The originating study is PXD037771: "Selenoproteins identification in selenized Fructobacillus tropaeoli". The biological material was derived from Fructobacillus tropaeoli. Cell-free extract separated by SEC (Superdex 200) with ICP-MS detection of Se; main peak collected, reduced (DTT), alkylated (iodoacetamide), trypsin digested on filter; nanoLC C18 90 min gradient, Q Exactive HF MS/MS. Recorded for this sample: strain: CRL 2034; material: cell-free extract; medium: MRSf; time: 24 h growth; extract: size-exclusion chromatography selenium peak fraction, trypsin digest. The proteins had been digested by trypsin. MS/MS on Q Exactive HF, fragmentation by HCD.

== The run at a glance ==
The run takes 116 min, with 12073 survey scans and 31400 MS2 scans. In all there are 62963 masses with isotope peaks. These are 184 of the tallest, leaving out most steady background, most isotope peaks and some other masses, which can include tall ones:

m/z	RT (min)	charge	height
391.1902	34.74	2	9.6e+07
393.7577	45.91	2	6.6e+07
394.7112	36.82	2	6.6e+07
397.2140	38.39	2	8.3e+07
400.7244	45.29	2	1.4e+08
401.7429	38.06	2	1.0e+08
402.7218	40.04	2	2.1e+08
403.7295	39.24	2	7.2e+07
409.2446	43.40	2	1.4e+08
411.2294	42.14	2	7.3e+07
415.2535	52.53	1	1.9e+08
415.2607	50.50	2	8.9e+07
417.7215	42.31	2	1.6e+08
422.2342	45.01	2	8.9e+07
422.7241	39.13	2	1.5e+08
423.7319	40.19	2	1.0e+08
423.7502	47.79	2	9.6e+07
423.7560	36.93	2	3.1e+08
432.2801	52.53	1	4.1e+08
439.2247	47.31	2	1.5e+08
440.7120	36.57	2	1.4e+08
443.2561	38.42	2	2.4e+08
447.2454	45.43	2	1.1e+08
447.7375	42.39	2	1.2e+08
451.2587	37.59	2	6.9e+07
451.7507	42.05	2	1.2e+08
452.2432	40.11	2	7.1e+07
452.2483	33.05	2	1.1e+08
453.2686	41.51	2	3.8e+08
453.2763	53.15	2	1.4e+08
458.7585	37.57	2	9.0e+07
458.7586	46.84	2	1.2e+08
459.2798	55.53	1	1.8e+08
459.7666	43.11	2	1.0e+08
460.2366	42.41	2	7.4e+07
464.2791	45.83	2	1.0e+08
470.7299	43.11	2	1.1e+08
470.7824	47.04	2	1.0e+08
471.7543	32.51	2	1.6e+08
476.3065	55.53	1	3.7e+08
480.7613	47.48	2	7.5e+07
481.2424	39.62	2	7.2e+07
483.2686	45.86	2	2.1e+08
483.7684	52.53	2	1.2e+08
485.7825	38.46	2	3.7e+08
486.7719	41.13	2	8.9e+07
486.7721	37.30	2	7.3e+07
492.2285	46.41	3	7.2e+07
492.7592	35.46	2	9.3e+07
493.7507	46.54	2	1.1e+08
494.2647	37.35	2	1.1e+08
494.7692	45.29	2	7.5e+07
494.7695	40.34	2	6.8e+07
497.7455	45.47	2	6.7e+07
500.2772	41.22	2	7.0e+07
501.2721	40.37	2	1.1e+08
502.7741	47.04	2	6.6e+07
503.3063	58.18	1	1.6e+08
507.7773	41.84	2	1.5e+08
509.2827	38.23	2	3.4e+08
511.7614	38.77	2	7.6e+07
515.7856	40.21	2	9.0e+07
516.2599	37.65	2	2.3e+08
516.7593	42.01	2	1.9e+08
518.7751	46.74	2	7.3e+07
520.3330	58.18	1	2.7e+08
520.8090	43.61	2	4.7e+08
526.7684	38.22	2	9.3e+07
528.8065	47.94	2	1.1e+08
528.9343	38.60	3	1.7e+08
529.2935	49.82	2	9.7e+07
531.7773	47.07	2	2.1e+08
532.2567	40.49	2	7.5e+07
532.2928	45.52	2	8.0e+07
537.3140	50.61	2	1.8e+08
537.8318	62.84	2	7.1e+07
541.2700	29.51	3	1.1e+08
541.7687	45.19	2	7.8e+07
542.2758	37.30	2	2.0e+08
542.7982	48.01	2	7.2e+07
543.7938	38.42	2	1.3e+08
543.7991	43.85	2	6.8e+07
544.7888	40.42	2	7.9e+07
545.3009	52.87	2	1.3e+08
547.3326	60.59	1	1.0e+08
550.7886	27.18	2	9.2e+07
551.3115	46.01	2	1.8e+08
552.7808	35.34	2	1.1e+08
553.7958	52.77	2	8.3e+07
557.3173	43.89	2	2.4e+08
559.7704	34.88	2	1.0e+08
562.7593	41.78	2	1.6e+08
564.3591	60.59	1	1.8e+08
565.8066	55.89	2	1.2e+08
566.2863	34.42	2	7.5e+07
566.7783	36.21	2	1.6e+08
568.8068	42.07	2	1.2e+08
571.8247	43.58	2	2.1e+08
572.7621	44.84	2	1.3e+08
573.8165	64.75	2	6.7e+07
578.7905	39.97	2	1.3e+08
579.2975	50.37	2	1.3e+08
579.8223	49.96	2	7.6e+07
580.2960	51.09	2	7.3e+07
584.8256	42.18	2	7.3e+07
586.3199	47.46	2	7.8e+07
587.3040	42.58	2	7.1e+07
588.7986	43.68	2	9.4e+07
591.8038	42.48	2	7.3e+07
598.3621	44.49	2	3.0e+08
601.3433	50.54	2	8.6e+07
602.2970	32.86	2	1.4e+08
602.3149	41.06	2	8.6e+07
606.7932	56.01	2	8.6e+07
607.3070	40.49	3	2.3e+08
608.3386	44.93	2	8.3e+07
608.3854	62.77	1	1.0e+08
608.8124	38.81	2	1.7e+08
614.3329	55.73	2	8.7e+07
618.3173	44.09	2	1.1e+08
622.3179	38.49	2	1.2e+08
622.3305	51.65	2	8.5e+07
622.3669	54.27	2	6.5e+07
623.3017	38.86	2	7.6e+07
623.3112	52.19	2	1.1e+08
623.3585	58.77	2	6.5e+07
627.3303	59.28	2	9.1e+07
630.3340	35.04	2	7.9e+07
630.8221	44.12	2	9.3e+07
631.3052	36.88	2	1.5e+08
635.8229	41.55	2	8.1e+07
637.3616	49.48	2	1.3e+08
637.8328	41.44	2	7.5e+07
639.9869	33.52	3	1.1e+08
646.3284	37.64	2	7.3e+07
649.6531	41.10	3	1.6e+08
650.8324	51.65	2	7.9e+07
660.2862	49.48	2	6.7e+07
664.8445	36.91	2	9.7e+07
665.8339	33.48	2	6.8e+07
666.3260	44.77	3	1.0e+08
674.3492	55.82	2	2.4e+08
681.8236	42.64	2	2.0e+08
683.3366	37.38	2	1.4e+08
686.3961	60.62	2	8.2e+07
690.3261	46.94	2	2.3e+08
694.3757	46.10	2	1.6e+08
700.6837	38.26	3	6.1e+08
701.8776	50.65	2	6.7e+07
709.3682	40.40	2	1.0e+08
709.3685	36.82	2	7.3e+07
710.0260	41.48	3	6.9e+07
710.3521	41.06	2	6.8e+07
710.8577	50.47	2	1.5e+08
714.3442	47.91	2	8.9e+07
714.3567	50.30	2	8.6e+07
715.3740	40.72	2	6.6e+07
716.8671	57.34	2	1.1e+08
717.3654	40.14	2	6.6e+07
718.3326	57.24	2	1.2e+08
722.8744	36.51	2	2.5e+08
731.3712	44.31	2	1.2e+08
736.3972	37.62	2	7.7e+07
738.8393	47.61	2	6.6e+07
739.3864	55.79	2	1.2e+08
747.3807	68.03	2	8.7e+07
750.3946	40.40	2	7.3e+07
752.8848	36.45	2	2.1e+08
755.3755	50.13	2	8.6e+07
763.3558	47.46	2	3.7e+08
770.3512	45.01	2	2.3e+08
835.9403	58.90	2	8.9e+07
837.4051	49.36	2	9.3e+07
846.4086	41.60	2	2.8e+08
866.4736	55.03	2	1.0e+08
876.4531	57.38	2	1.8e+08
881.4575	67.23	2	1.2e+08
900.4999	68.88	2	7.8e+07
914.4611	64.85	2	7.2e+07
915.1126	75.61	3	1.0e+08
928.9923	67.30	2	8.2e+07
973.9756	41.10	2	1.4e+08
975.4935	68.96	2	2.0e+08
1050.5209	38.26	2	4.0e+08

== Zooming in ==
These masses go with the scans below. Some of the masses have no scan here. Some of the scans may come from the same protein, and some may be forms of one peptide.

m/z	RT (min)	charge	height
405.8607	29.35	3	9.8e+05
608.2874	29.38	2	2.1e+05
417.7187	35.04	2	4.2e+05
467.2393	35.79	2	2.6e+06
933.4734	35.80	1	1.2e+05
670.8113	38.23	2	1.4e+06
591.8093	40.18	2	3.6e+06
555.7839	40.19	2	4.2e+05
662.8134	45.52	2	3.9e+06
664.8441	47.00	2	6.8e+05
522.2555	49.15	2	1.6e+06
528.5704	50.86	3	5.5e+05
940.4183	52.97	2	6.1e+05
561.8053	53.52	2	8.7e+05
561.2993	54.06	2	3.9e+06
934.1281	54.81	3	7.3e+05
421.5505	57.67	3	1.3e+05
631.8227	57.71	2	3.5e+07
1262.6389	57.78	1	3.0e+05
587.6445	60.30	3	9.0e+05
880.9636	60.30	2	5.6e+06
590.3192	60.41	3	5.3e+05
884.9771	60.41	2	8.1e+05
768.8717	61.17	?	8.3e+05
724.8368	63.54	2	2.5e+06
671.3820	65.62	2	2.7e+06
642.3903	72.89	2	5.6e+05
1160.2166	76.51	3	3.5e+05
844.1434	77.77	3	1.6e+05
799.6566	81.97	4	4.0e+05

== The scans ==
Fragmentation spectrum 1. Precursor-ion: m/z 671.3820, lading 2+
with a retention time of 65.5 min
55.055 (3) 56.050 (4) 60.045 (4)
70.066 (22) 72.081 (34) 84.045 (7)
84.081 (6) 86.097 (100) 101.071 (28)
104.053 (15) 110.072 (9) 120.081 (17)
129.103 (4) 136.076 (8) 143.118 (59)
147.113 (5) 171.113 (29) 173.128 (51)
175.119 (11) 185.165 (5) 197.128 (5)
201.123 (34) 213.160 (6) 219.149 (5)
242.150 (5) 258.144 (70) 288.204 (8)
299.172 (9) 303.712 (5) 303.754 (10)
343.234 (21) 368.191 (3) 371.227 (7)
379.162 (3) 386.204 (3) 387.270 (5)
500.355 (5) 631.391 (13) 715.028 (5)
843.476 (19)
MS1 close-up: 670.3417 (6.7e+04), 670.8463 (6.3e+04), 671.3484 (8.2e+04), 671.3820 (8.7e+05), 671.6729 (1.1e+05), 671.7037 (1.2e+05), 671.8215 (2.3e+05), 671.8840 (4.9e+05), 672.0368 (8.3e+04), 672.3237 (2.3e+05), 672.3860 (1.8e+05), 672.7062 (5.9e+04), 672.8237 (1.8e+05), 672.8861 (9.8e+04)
Ions assigned: 175.119 is y1, 288.204 is y2, 387.270 is y3, 500.355 is y4, 631.391 is y5, 843.476 is y7, 201.123 is b2, 258.144 is b3, 371.227 is b4, 60.045 is a1, 173.128 is a2, 343.234 is a4, 143.118 is internal-LG-CO, 171.113 is internal-LG, 185.165 is internal-LV-CO, 213.160 is internal-LV, 242.150 is internal-IQ, 299.172 is internal-GIQ, 70.066 is imm P, 72.081 is imm V, 84.045 is imm Q-NH3, 86.097 is imm L/I, 101.071 is imm Q, 104.053 is imm M
Candidate sequences:
- SLGIQPDMLVLR (almost certain, 99%)
Source protein: CTP synthase (pyrG, A0A3F3H0R7)

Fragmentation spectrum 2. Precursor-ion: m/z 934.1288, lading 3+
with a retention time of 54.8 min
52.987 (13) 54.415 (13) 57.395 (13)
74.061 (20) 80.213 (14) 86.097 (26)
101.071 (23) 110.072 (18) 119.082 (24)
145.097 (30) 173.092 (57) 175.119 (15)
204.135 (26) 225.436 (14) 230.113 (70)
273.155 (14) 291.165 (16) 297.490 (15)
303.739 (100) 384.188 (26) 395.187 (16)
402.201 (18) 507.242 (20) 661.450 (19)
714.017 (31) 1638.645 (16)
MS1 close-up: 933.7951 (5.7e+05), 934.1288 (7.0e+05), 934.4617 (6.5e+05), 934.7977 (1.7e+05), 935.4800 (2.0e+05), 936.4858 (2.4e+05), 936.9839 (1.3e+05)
Ions assigned: 74.061 is y1^2+, 204.135 is y2, 507.242 is y5, 173.092 is b2, 402.201 is b4, 384.188 is b4-H2O, 145.097 is a2, 230.113 is internal-TGA, 86.097 is imm L/I, 101.071 is imm Q, 110.072 is imm H
Candidate sequences:
- TATQLSEATIVLDPGHGGSDTGAISTDGK isolated at M+1 (about even, 60%)
Source protein: N-acetylmuramoyl-L-alanine amidase (FTRO_0020720, A0A3F3GXS2), if the peptide is right

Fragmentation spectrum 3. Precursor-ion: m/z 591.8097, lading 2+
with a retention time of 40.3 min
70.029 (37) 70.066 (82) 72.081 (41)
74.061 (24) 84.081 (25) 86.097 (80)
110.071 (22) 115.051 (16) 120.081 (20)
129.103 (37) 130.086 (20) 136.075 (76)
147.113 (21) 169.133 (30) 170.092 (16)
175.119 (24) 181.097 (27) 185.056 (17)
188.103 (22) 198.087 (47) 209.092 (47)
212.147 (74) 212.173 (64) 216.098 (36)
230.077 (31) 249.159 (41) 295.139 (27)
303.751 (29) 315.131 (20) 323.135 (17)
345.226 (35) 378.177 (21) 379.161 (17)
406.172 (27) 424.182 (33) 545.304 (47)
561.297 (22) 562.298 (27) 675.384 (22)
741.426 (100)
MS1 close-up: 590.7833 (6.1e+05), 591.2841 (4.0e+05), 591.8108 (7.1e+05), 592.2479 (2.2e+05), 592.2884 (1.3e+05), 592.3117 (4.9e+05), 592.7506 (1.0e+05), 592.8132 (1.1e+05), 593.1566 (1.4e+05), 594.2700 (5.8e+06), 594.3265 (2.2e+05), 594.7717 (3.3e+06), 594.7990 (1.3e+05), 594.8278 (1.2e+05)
Ions assigned: 175.119 is y1, 345.226 is y3, 545.304 is y5, 741.426 is y7, 209.092 is b2-H2O, 323.135 is b4-H2O, 424.182 is b5-H2O, 198.087 is internal-GGT-H2O, 216.098 is internal-GGT, 70.066 is imm P, 72.081 is imm V, 74.061 is imm T, 86.097 is imm L/I
Candidate sequences:
- EPGGTPVAEGIR (highly likely, 90%)
Source protein: Thymidylate kinase (tmk, A0A3F3HCI9)

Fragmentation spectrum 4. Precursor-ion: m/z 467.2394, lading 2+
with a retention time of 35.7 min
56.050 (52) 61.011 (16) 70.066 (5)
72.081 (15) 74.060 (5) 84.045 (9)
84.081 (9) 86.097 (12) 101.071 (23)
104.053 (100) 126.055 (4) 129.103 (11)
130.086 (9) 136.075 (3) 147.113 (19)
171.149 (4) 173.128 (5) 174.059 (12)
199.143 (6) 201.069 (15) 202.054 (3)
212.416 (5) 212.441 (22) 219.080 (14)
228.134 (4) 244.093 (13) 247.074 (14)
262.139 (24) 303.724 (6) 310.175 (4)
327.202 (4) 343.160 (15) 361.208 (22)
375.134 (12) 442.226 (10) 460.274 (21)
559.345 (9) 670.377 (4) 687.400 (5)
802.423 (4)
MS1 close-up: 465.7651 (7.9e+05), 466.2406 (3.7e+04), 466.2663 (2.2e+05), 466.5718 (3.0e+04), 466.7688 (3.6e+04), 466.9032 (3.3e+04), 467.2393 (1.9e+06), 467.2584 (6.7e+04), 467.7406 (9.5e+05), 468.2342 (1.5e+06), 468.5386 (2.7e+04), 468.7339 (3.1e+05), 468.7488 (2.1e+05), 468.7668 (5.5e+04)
Ions assigned: 147.113 is y1, 262.139 is y2, 361.208 is y3, 460.274 is y4, 559.345 is y5, 687.400 is y6, 802.423 is y7, 247.074 is b2, 375.134 is b3, 129.103 is y1-H2O, 130.086 is y1-NH3, 670.377 is y6-NH3, 219.080 is a2, 171.149 is internal-VV-CO, 199.143 is internal-VV, 228.134 is internal-QV, 244.093 is internal-DQ, 327.202 is internal-QVV, 343.160 is internal-DQV, 442.226 is internal-DQVV, 72.081 is imm V, 84.045 is imm Q-NH3, 84.081 is imm K-NH3, 101.071 is imm Q, 104.053 is imm M
Candidate sequences:
- MDQVVVDK (almost certain, 99%)
Source protein: CTP synthase (pyrG, A0A3F3H0R7)

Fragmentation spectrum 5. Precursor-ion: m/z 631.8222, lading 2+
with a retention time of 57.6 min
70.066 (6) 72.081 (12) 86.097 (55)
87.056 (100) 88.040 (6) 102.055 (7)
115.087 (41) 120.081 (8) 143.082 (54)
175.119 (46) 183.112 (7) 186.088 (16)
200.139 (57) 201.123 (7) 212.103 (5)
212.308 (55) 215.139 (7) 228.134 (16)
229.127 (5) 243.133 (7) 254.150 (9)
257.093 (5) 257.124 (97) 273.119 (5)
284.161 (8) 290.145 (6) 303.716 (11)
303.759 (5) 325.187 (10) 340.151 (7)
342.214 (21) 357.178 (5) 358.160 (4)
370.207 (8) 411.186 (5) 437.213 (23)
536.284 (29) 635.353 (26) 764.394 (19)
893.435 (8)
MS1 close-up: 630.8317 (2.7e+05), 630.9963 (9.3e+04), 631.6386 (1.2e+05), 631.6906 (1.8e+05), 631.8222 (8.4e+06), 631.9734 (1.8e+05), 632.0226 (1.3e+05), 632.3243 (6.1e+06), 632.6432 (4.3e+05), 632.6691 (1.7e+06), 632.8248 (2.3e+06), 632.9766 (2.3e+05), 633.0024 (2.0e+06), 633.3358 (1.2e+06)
Ions assigned: 175.119 is y1, 290.145 is y2, 437.213 is y3, 536.284 is y4, 635.353 is y5, 764.394 is y6, 893.435 is y7, 143.082 is b2, 257.124 is b3, 370.207 is b4, 273.119 is y2-NH3, 115.087 is a2, 229.127 is a3, 342.214 is a4, 186.088 is internal-AN, 200.139 is internal-NI-CO, 215.139 is internal-IE-CO, 228.134 is internal-NI, 243.133 is internal-IE, 340.151 is internal-EEV-H2O, 357.178 is internal-NIE, 358.160 is internal-EEV, 72.081 is imm V, 86.097 is imm L/I, 87.056 is imm N, 88.040 is imm D, 102.055 is imm E, 120.081 is imm F
Candidate sequences:
- AANIEEVVFDR (almost certain, 99%)
Source protein: Large ribosomal subunit protein uL18 (rplR, A0A3F3H3Q3)

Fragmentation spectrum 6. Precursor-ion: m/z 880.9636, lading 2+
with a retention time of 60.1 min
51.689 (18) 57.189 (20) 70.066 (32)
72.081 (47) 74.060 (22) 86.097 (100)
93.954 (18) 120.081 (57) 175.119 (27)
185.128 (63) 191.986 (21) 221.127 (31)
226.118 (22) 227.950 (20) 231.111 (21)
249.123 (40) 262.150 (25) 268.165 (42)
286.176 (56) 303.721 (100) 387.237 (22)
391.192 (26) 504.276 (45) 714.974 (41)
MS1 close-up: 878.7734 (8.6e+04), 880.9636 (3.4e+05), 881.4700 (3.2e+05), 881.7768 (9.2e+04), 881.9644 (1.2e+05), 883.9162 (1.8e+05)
Ions assigned: 175.119 is y1, 262.150 is y2, 391.192 is y3, 504.276 is y4, 185.128 is b2, 286.176 is b3, 268.165 is b3-H2O, 221.127 is internal-TF-CO, 226.118 is internal-PQ, 231.111 is internal-TF-H2O, 249.123 is internal-TF, 70.066 is imm P, 72.081 is imm V, 74.060 is imm T, 86.097 is imm L/I, 120.081 is imm F
Candidate sequences:
- LATFTDVNPQAVIESR (highly likely, 90%)
Source protein: CTP synthase (pyrG, A0A3F3H0R7)

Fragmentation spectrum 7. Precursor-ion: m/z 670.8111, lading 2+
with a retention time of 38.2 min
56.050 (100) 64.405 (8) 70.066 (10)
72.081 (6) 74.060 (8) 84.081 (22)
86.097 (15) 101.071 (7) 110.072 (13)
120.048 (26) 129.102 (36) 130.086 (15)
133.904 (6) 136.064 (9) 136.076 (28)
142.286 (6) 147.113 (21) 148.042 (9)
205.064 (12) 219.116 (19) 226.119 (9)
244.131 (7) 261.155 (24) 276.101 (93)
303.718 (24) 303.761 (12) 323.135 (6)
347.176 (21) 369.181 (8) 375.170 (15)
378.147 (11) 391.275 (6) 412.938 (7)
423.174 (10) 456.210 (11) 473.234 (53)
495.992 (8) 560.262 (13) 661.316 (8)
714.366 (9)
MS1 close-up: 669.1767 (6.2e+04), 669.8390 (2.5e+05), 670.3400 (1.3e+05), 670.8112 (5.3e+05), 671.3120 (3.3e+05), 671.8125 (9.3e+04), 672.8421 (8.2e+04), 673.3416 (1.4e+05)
Ions assigned: 147.113 is y1, 261.155 is y2, 473.234 is y4, 560.262 is y5, 661.316 is y6, 276.101 is b3, 375.170 is b4, 129.102 is y1-H2O, 130.086 is y1-NH3, 244.131 is y2-NH3, 456.210 is y4-NH3, 101.071 is a2, 347.176 is a4, 70.066 is imm P, 72.081 is imm V, 74.060 is imm T, 84.081 is imm K-NH3
Candidate sequences:
- AGM[Oxidation]VFSATSPDNK (almost certain, 99%)
Source protein: CTP synthase (pyrG, A0A3F3H0R7)

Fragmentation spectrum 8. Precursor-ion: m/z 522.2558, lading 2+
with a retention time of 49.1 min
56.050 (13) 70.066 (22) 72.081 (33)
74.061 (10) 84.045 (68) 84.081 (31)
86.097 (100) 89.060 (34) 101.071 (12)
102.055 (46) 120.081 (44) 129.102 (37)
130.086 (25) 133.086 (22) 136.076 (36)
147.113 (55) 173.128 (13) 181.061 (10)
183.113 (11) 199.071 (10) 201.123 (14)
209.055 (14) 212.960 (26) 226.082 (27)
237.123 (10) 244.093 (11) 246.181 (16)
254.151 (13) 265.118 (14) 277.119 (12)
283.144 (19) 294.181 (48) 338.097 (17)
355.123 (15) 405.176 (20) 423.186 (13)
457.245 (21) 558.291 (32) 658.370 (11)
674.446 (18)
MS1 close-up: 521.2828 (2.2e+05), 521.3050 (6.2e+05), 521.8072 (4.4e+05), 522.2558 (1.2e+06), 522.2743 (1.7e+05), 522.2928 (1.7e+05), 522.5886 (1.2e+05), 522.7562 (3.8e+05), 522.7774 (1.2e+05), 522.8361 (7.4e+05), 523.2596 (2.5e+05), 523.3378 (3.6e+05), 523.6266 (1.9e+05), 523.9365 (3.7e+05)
Ions assigned: 147.113 is y1, 294.181 is y2, 457.245 is y3, 558.291 is y4, 244.093 is b2, 129.102 is y1-H2O, 130.086 is y1-NH3, 226.082 is b2-H2O, 355.123 is b3-H2O, 102.055 is a1, 237.123 is internal-TY-CO, 265.118 is internal-TY, 74.061 is imm T, 84.045 is imm E-H2O, 84.081 is imm K-NH3, 86.097 is imm L/I, 120.081 is imm F, 136.076 is imm Y
Candidate sequences:
- ENELTYFK (almost certain, 99%)
Source protein: Mini-ribonuclease 3 (mrnC, A0A3F3H2Q4)

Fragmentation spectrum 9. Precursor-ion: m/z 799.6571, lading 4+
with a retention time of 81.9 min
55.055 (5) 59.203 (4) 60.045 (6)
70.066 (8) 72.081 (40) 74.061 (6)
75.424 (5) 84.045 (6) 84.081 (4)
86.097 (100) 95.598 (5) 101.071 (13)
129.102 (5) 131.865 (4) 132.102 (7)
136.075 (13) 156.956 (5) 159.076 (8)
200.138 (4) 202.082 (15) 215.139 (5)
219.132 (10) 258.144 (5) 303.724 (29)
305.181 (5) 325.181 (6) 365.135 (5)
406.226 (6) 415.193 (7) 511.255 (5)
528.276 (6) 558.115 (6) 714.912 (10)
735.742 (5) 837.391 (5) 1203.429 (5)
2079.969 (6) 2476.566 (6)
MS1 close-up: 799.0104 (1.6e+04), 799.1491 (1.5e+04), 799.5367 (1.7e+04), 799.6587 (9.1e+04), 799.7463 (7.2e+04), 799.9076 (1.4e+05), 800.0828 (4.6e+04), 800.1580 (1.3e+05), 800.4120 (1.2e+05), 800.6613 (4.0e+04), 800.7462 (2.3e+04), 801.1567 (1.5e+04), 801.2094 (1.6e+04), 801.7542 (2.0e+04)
Ions assigned: 74.061 is y1^2+, 305.181 is y3, 406.226 is y4, 2079.969 is y22, 202.082 is b2, 415.193 is b4, 528.276 is b5, 129.102 is y1-H2O, 511.255 is b5-NH3, 60.045 is a1, 159.076 is internal-AS, 215.139 is internal-TL, 258.144 is internal-GVT, 72.081 is imm V, 84.045 is imm Q-NH3, 84.081 is imm K-NH3, 86.097 is imm L/I, 101.071 is imm Q, 136.075 is imm Y
Candidate sequences:
- SNVNIYAQLIDDVAGVTLASASSQSADVTGTK (about even, 60%)
Source protein: Large ribosomal subunit protein uL18 (rplR, A0A3F3H3Q3), if the peptide is right

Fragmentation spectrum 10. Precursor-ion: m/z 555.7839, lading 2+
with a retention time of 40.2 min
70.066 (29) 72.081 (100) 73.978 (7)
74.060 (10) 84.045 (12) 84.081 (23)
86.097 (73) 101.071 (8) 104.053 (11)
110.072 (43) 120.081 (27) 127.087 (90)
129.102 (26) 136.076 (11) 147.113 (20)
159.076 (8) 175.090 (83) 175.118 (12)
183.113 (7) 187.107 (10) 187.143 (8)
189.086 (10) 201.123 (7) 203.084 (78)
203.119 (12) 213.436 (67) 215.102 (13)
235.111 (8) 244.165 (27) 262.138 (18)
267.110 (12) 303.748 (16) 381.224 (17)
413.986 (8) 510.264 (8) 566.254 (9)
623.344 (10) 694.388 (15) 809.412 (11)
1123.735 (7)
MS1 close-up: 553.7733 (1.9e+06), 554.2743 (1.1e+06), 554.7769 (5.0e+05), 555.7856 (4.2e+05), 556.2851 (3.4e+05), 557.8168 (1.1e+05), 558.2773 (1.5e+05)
Ions assigned: 147.113 is y1, 244.165 is y2, 381.224 is y3, 510.264 is y4, 623.344 is y5, 694.388 is y6, 809.412 is y7, 203.084 is b2, 129.102 is y1-H2O, 175.090 is a2, 187.107 is internal-VD-CO, 215.102 is internal-VD, 267.110 is internal-EH, 70.066 is imm P, 72.081 is imm V, 84.045 is imm E-H2O, 84.081 is imm K-NH3, 86.097 is imm L/I, 104.053 is imm M, 110.072 is imm H
Candidate sequences:
- AMVDAIEHPK (almost certain, 99%)
Source protein: CTP synthase (pyrG, A0A3F3H0R7)

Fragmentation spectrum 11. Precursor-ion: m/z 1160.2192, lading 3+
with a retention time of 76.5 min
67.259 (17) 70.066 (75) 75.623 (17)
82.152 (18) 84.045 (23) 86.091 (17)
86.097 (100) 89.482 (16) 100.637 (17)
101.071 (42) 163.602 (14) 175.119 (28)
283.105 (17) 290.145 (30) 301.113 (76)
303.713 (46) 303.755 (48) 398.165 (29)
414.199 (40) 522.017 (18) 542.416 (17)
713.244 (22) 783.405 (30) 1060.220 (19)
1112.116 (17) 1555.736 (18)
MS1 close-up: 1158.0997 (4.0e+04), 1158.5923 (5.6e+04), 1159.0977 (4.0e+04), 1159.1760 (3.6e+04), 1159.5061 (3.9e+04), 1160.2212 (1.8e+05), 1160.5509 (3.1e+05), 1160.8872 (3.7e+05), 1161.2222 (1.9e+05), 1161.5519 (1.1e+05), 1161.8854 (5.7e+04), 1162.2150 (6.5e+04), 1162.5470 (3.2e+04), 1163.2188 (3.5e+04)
Ions assigned: 175.119 is y1, 290.145 is y2, 301.113 is b3, 414.199 is b4, 783.405 is b7, 283.105 is b3-H2O, 398.165 is internal-PAND, 70.066 is imm P, 84.045 is imm E-H2O, 86.097 is imm L/I, 101.071 is imm Q
Candidate sequences:
- DGQLQQIGTGEEILTNPANDYVENFVEDVDR (about even, 60%)
Source protein: Quaternary amine transport ATP-binding protein (R53137_KAKDMLNK_01397, A0ABM9N0D8), if the peptide is right

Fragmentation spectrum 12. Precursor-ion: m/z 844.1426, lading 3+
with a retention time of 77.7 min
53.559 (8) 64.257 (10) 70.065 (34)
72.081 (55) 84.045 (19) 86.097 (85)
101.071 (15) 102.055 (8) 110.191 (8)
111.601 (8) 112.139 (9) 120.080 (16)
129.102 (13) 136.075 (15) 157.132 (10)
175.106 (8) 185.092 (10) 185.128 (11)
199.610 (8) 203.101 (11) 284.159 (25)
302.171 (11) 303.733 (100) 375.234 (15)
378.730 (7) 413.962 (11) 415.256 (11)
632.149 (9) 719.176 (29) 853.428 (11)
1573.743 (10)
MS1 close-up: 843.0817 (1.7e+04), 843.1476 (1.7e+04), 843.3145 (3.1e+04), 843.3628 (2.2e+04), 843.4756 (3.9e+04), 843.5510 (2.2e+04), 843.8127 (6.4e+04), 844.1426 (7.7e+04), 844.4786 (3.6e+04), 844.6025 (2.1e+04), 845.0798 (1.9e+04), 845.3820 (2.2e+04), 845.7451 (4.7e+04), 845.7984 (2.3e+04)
Ions assigned: 375.234 is y3, 203.101 is b2, 302.171 is b3, 415.256 is b4, 185.092 is b2-H2O, 284.159 is b3-H2O, 175.106 is a2, 157.132 is internal-LA-CO, 185.128 is internal-LA, 70.065 is imm P, 72.081 is imm V, 84.045 is imm E-H2O, 86.097 is imm L/I, 101.071 is imm Q, 102.055 is imm E, 136.075 is imm Y
Candidate sequences:
- TTVIEAVRPYLAELAQADVLVTR isolated at M+2 (about even, 60%)
Source protein: Thymidylate kinase (tmk, A0A3F3HCI9), if the peptide is right

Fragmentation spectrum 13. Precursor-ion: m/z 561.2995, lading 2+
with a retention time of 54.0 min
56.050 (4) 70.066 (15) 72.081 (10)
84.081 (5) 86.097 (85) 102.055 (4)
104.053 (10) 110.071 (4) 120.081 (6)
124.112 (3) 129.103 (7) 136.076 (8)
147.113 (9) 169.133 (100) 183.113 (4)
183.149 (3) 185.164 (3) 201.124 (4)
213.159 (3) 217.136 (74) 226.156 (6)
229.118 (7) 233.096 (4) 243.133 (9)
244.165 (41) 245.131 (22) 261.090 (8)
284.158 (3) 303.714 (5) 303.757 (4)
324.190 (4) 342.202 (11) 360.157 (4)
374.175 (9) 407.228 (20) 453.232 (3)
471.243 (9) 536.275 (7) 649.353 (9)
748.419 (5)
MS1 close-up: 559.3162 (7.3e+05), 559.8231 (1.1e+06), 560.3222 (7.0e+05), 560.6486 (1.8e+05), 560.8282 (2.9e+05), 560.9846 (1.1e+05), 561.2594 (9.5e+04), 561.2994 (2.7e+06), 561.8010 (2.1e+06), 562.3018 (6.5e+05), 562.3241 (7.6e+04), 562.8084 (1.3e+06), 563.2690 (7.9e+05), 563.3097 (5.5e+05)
Ions assigned: 147.113 is y1, 244.165 is y2, 407.228 is y3, 536.275 is y4, 649.353 is y5, 748.419 is y6, 245.131 is b2, 374.175 is b3, 129.103 is y1-H2O, 226.156 is y2-H2O, 217.136 is a2, 185.164 is internal-VI-CO, 201.124 is internal-EV-CO, 213.159 is internal-VI, 229.118 is internal-EV, 233.096 is internal-ME-CO, 243.133 is internal-IE, 261.090 is internal-ME, 324.190 is internal-EVI-H2O, 342.202 is internal-EVI, 360.157 is internal-MEV, 471.243 is internal-EVIE, 70.066 is imm P, 72.081 is imm V, 84.081 is imm K-NH3, 86.097 is imm L/I, 102.055 is imm E, 104.053 is imm M, 136.076 is imm Y
Candidate sequences:
- LMEVIEYPK (almost certain, 99%)
Source protein: CTP synthase (pyrG, A0A3F3H0R7)

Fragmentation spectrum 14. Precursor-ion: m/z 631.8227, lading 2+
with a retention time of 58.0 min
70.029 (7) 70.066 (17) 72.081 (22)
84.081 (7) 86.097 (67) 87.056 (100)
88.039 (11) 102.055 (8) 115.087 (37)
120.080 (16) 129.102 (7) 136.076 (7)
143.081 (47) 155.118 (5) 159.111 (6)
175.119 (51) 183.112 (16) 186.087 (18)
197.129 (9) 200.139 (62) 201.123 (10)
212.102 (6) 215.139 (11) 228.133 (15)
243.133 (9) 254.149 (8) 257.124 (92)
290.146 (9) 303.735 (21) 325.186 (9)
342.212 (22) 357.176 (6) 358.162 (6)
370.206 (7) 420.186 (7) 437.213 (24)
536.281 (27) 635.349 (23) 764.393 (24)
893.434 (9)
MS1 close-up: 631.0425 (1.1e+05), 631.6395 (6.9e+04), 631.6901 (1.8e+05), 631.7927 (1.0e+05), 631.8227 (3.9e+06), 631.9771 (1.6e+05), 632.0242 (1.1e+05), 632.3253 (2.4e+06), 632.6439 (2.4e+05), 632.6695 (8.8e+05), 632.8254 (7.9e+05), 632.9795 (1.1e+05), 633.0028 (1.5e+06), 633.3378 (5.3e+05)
Same precursor as scan 5 and at about the same time. Shared peaks include scan 5's b4, y1, y2, y3, y4, y5, y6 and y7.
Ions assigned: 175.119 is y1, 290.146 is y2, 437.213 is y3, 536.281 is y4, 635.349 is y5, 764.393 is y6, 893.434 is y7, 143.081 is b2, 257.124 is b3, 370.206 is b4, 420.186 is y3-NH3, 115.087 is a2, 342.212 is a4, 186.087 is internal-AN, 200.139 is internal-NI-CO, 215.139 is internal-IE-CO, 228.133 is internal-NI, 243.133 is internal-IE, 357.176 is internal-NIE, 358.162 is internal-EEV, 72.081 is imm V, 86.097 is imm L/I, 87.056 is imm N, 88.039 is imm D, 102.055 is imm E, 120.080 is imm F
Candidate sequences:
- AANIEEVVFDR (almost certain, 99%)
Source protein: Large ribosomal subunit protein uL18 (rplR, A0A3F3H3Q3)

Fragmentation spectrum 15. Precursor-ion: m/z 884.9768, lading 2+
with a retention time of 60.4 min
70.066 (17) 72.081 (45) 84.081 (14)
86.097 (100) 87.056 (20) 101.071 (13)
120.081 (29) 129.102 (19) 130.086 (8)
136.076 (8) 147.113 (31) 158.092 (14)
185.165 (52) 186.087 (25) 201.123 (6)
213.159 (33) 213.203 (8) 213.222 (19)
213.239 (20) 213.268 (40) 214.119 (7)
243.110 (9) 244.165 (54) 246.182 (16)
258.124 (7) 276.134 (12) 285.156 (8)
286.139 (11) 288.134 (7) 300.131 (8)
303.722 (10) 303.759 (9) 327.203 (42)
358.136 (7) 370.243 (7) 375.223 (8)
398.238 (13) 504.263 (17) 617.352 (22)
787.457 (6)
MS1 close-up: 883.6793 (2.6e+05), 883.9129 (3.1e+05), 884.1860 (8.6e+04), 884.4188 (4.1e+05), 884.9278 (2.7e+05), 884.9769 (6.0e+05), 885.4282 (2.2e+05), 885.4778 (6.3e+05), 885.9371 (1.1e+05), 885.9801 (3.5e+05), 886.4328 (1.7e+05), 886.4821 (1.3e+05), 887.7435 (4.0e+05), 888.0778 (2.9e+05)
Ions assigned: 147.113 is y1, 246.182 is y2, 375.223 is y3, 504.263 is y4, 617.352 is y5, 787.457 is y7, 213.159 is b2, 327.203 is b3, 398.238 is b4, 129.102 is y1-H2O, 130.086 is y1-NH3, 185.165 is a2, 370.243 is a4, 158.092 is internal-NA-CO, 186.087 is internal-NA, 214.119 is internal-VN, 243.110 is internal-NQ, 285.156 is internal-VNA, 300.131 is internal-NAN, 358.136 is internal-NQD, 72.081 is imm V, 84.081 is imm K-NH3, 86.097 is imm L/I, 87.056 is imm N, 101.071 is imm Q
Candidate sequences:
- LVNANQDVQAVIEEVK (almost certain, 99%)
Source protein: Thymidylate kinase (tmk, A0A3F3HCI9)

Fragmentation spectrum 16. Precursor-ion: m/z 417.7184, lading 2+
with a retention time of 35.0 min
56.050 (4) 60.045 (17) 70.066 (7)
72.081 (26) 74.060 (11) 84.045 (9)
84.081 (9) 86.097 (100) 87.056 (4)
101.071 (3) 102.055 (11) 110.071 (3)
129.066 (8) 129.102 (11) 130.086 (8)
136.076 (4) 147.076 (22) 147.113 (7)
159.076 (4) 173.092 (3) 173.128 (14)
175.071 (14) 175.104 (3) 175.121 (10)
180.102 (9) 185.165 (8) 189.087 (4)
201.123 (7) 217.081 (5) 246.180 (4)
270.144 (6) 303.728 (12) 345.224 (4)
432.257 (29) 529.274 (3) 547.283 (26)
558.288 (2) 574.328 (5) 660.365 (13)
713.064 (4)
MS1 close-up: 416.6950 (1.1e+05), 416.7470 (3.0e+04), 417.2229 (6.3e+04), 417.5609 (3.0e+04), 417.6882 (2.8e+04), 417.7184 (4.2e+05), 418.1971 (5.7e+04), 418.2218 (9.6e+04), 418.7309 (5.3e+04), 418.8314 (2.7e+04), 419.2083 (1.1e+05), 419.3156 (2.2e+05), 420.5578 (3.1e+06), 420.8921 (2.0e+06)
Ions assigned: none
Candidate sequences: no reliable match

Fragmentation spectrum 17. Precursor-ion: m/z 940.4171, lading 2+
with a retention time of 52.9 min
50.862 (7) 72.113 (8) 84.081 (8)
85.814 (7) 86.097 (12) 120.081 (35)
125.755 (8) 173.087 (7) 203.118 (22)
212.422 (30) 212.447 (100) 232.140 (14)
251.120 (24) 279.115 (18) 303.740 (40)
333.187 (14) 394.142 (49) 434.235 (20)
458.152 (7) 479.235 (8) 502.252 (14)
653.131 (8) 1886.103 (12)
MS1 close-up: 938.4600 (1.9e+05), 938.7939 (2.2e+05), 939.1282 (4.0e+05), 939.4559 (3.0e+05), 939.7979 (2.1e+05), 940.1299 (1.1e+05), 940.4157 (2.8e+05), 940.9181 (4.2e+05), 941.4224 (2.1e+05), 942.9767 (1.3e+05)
Ions assigned: 232.140 is y2, 333.187 is y3, 434.235 is y4, 279.115 is b2, 394.142 is b3, 251.120 is a2, 86.097 is imm L/I, 120.081 is imm F
Candidate sequences:
- FMDINTNM[Oxidation]YSNVTTGR (highly likely, 90%)
Source protein: CTP synthase (pyrG, A0A3F3H0R7)

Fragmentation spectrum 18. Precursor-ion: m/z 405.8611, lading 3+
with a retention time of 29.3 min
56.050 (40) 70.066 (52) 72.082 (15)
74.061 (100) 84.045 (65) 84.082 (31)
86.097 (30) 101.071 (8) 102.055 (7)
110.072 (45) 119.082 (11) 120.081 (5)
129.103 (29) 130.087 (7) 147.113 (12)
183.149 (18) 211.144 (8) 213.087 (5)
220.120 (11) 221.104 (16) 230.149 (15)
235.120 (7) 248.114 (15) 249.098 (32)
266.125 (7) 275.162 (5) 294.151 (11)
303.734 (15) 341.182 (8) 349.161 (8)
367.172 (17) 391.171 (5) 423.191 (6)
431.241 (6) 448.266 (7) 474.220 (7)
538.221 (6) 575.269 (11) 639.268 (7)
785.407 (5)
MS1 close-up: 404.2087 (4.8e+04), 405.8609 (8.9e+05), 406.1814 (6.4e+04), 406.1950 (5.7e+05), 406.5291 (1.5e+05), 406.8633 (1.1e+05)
Ions assigned: 147.113 is y1, 74.061 is y1^2+, 294.151 is y2, 423.191 is y3, 538.221 is y4, 639.268 is y5, 367.172 is b3, 129.103 is y1-H2O, 130.087 is y1-NH3, 230.149 is y2-CH4SO, 474.220 is y4-CH4SO, 575.269 is y5-CH4SO, 785.407 is y7-CH4SO, 213.087 is b2-NH3, 349.161 is b3-H2O, 183.149 is internal-PL-CO, 211.144 is internal-PL, 235.120 is internal-HP, 266.125 is internal-QH, 70.066 is imm P, 84.045 is imm E-H2O, 84.082 is imm K-NH3, 86.097 is imm L/I, 101.071 is imm Q, 102.055 is imm E, 110.072 is imm H
Candidate sequences:
- TQHPLTDEM[Oxidation]K (almost certain, 99%)
Source protein: CTP synthase (pyrG, A0A3F3H0R7)

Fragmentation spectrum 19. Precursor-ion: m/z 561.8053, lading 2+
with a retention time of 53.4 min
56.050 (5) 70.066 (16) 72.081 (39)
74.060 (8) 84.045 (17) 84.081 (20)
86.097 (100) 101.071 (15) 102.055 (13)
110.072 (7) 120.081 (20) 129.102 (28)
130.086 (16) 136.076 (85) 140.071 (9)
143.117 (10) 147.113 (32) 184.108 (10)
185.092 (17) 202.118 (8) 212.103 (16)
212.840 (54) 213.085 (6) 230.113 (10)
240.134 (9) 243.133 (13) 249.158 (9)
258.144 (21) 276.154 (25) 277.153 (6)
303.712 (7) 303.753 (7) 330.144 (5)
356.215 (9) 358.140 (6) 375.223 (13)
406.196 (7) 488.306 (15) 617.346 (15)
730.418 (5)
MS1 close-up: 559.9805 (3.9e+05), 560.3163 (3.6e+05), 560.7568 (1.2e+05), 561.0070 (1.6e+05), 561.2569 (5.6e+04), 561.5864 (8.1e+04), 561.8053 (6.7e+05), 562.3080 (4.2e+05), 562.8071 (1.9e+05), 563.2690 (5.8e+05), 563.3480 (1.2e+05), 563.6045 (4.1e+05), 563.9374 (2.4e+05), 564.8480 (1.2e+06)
Ions assigned: 147.113 is y1, 276.154 is y2, 375.223 is y3, 488.306 is y4, 617.346 is y5, 230.113 is b2, 129.102 is y1-H2O, 130.086 is y1-NH3, 258.144 is y2-H2O, 212.103 is b2-H2O, 213.085 is b2-NH3, 101.071 is a1, 202.118 is a2, 243.133 is internal-LE, 249.158 is internal-YL-CO, 277.153 is internal-YL, 356.215 is internal-LEL, 406.196 is internal-YLE, 72.081 is imm V, 74.060 is imm T, 84.045 is imm E-H2O, 84.081 is imm K-NH3, 86.097 is imm L/I, 102.055 is imm E, 136.076 is imm Y
Candidate sequences:
- QTYLELVEK (almost certain, 99%)
Source protein: Thymidylate kinase (tmk, A0A3F3HCI9)

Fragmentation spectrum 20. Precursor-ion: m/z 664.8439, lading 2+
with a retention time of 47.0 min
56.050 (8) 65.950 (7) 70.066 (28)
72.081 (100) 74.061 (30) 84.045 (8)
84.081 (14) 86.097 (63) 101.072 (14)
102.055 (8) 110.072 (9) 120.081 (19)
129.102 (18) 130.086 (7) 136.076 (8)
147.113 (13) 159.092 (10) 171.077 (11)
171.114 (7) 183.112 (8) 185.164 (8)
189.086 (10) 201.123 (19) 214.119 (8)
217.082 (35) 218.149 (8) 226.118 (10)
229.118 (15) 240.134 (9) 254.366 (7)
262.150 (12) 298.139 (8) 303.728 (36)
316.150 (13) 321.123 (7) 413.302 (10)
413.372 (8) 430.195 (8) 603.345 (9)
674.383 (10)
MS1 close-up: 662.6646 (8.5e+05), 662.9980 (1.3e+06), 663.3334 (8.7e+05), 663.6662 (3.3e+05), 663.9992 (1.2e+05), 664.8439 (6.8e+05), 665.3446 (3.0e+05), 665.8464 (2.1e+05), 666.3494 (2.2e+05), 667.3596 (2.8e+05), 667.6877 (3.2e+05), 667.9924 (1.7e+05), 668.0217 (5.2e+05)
Ions assigned: 262.150 is y2, 603.345 is y5, 674.383 is y6, 217.082 is b2, 316.150 is b3, 430.195 is b4, 298.139 is b3-H2O, 74.061 is a1, 189.086 is a2, 171.114 is internal-AV, 214.119 is internal-VN, 226.118 is internal-PQ, 70.066 is imm P, 72.081 is imm V, 84.045 is imm E-H2O, 86.097 is imm L/I, 101.072 is imm Q, 102.055 is imm E
Candidate sequences:
- TDVNPQAVIESR (almost certain, 99%)
Source protein: CTP synthase (pyrG, A0A3F3H0R7)

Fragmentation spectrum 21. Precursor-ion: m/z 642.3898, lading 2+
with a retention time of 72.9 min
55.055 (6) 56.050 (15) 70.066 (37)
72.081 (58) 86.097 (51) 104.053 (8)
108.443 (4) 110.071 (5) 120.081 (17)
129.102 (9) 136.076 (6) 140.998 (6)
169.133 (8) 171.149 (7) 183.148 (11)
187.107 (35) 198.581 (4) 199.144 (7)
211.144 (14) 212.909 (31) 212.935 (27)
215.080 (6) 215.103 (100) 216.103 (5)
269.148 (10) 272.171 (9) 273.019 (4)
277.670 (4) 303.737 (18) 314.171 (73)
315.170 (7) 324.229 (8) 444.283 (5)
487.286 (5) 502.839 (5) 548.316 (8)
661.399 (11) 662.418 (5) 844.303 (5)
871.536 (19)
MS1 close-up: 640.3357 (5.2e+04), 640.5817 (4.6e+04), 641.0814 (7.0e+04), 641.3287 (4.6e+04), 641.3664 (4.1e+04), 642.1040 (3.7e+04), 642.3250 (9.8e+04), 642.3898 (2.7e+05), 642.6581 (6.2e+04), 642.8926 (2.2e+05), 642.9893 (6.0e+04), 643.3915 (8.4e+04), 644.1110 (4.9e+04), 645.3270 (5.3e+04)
Ions assigned: 272.171 is y2, 548.316 is y4, 661.399 is y5, 871.536 is y7, 215.103 is b2, 314.171 is b3, 187.107 is a2, 171.149 is internal-VV-CO, 183.148 is internal-PL-CO, 199.144 is internal-VV, 211.144 is internal-PL, 324.229 is internal-PLL, 487.286 is internal-PLLY, 70.066 is imm P, 72.081 is imm V, 86.097 is imm L/I, 136.076 is imm Y
Candidate sequences:
- DVVVPLLYIPR (almost certain, 99%)
Source protein: N-acetylmuramoyl-L-alanine amidase (FTRO_0020720, A0A3F3GXS2)

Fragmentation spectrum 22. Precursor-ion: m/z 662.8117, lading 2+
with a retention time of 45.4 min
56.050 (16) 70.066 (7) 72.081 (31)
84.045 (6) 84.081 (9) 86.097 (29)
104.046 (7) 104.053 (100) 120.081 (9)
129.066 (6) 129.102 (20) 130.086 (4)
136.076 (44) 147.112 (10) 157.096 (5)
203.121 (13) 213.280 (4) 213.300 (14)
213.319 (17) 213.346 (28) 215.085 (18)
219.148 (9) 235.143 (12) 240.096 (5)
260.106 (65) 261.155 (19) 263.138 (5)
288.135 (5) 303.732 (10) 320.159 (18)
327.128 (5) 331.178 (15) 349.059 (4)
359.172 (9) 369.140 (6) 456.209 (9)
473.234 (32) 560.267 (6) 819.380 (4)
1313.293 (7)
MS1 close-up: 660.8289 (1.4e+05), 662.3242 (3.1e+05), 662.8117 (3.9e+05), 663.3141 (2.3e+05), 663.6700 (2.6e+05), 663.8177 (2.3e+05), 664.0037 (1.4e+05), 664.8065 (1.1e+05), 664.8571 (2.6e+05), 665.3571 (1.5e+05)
Relative to scan 7, the neutral mass is about 16.00 Da lighter. The peaks in common include that scan's y1, y2, y4 and y5. Moved by the same mass: scan 7's b3 to 260.106, b4 to 359.172.
Ions assigned: 147.112 is y1, 261.155 is y2, 473.234 is y4, 560.267 is y5, 819.380 is y8, 129.066 is b2, 260.106 is b3, 359.172 is b4, 129.102 is y1-H2O, 130.086 is y1-NH3, 456.209 is y4-NH3, 331.178 is a4, 288.135 is internal-GMV, 327.128 is internal-PDN, 70.066 is imm P, 72.081 is imm V, 84.081 is imm K-NH3, 104.053 is imm M, 120.081 is imm F
Candidate sequences:
- AGMVFSATSPDNK (almost certain, 99%)
Source protein: CTP synthase (pyrG, A0A3F3H0R7)

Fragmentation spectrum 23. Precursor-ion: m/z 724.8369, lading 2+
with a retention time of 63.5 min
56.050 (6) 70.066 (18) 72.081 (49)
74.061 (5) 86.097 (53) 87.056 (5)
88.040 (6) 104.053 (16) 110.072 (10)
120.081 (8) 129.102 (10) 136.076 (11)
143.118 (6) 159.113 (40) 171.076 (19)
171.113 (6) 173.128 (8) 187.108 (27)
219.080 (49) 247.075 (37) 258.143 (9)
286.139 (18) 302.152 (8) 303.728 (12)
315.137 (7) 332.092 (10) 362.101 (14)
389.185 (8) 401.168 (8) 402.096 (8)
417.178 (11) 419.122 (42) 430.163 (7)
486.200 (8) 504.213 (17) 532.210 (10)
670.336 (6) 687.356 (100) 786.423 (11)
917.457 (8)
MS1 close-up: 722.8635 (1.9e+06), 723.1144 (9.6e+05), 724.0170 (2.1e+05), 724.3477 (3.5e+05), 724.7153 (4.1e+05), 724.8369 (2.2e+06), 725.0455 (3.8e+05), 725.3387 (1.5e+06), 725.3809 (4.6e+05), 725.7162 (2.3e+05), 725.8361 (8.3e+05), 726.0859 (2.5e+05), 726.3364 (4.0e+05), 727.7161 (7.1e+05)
Ions assigned: 687.356 is y7, 786.423 is y8, 917.457 is y9, 247.075 is b2, 362.101 is b3, 419.122 is b4, 532.210 is b5, 670.336 is y7-NH3, 88.040 is a1, 219.080 is a2, 504.213 is a5, 143.118 is internal-GI-CO, 171.113 is internal-GI, 286.139 is internal-DGI, 302.152 is internal-GIM, 417.178 is internal-MDGI, 70.066 is imm P, 72.081 is imm V, 86.097 is imm L/I, 104.053 is imm M, 120.081 is imm F
Candidate sequences:
- DMDGIMVPGGFGPR (highly likely, 90%)
Source protein: CTP synthase (pyrG, A0A3F3H0R7)

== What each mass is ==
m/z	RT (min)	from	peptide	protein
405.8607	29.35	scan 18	TQHPLTDEM[Oxidation]K	pyrG
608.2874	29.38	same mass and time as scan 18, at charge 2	TQHPLTDEM[Oxidation]K	pyrG
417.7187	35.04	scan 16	unknown	-
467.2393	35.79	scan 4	MDQVVVDK	pyrG
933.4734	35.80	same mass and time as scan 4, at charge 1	MDQVVVDK	pyrG
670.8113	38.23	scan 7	AGM[Oxidation]VFSATSPDNK	pyrG
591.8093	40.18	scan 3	EPGGTPVAEGIR	tmk
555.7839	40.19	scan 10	AMVDAIEHPK	pyrG
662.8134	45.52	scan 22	AGMVFSATSPDNK	pyrG
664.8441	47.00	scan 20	TDVNPQAVIESR	pyrG
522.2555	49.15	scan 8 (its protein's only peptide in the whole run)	ENELTYFK	mrnC (rests on one peptide)
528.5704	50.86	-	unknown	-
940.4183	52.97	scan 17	FMDINTNM[Oxidation]YSNVTTGR	pyrG
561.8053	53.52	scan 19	QTYLELVEK	tmk
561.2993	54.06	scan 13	LMEVIEYPK	pyrG
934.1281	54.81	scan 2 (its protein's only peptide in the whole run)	TATQLSEATIVLDPGHGGSDTGAISTDGK isolated at M+1 (uncertain)	N-acetylmuramoyl-L-alanine amidase (A0A3F3GXS2), if the peptide is right (rests on one peptide)
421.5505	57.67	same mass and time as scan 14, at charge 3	AANIEEVVFDR	rplR
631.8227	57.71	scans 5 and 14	AANIEEVVFDR	rplR
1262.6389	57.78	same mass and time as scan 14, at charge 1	AANIEEVVFDR	rplR
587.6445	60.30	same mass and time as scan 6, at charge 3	LATFTDVNPQAVIESR	pyrG
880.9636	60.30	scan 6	LATFTDVNPQAVIESR	pyrG
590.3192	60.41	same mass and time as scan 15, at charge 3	LVNANQDVQAVIEEVK	tmk
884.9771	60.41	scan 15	LVNANQDVQAVIEEVK	tmk
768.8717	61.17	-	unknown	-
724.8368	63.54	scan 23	DMDGIMVPGGFGPR	pyrG
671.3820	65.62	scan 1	SLGIQPDMLVLR	pyrG
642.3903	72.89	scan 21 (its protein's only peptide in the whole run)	DVVVPLLYIPR	N-acetylmuramoyl-L-alanine amidase (A0A3F3GXS2) (rests on one peptide)
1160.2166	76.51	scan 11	DGQLQQIGTGEEILTNPANDYVENFVEDVDR (uncertain)	Quaternary amine transport ATP-binding protein (A0ABM9N0D8), if the peptide is right
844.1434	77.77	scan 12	TTVIEAVRPYLAELAQADVLVTR isolated at M+2 (uncertain)	tmk, if the peptide is right
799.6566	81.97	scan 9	SNVNIYAQLIDDVAGVTLASASSQSADVTGTK (uncertain)	rplR, if the peptide is right

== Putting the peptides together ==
- Scans 1, 4, 6, 7, 10, 13, 17, 18, 20, 22 and 23: 10 peptides of CTP synthase (pyrG, A0A3F3H0R7). These scans cover residues 82-97, 205-226, 229-244, 261-268, 283-292, 349-362 and 481-502 of its 539 residues.
- Scans 3, 15 and 19: 3 peptides of Thymidylate kinase (tmk, A0A3F3HCI9). These scans cover residues 41-52, 172-180 and 187-202 of its 210 residues. Scan 12 may belong here too.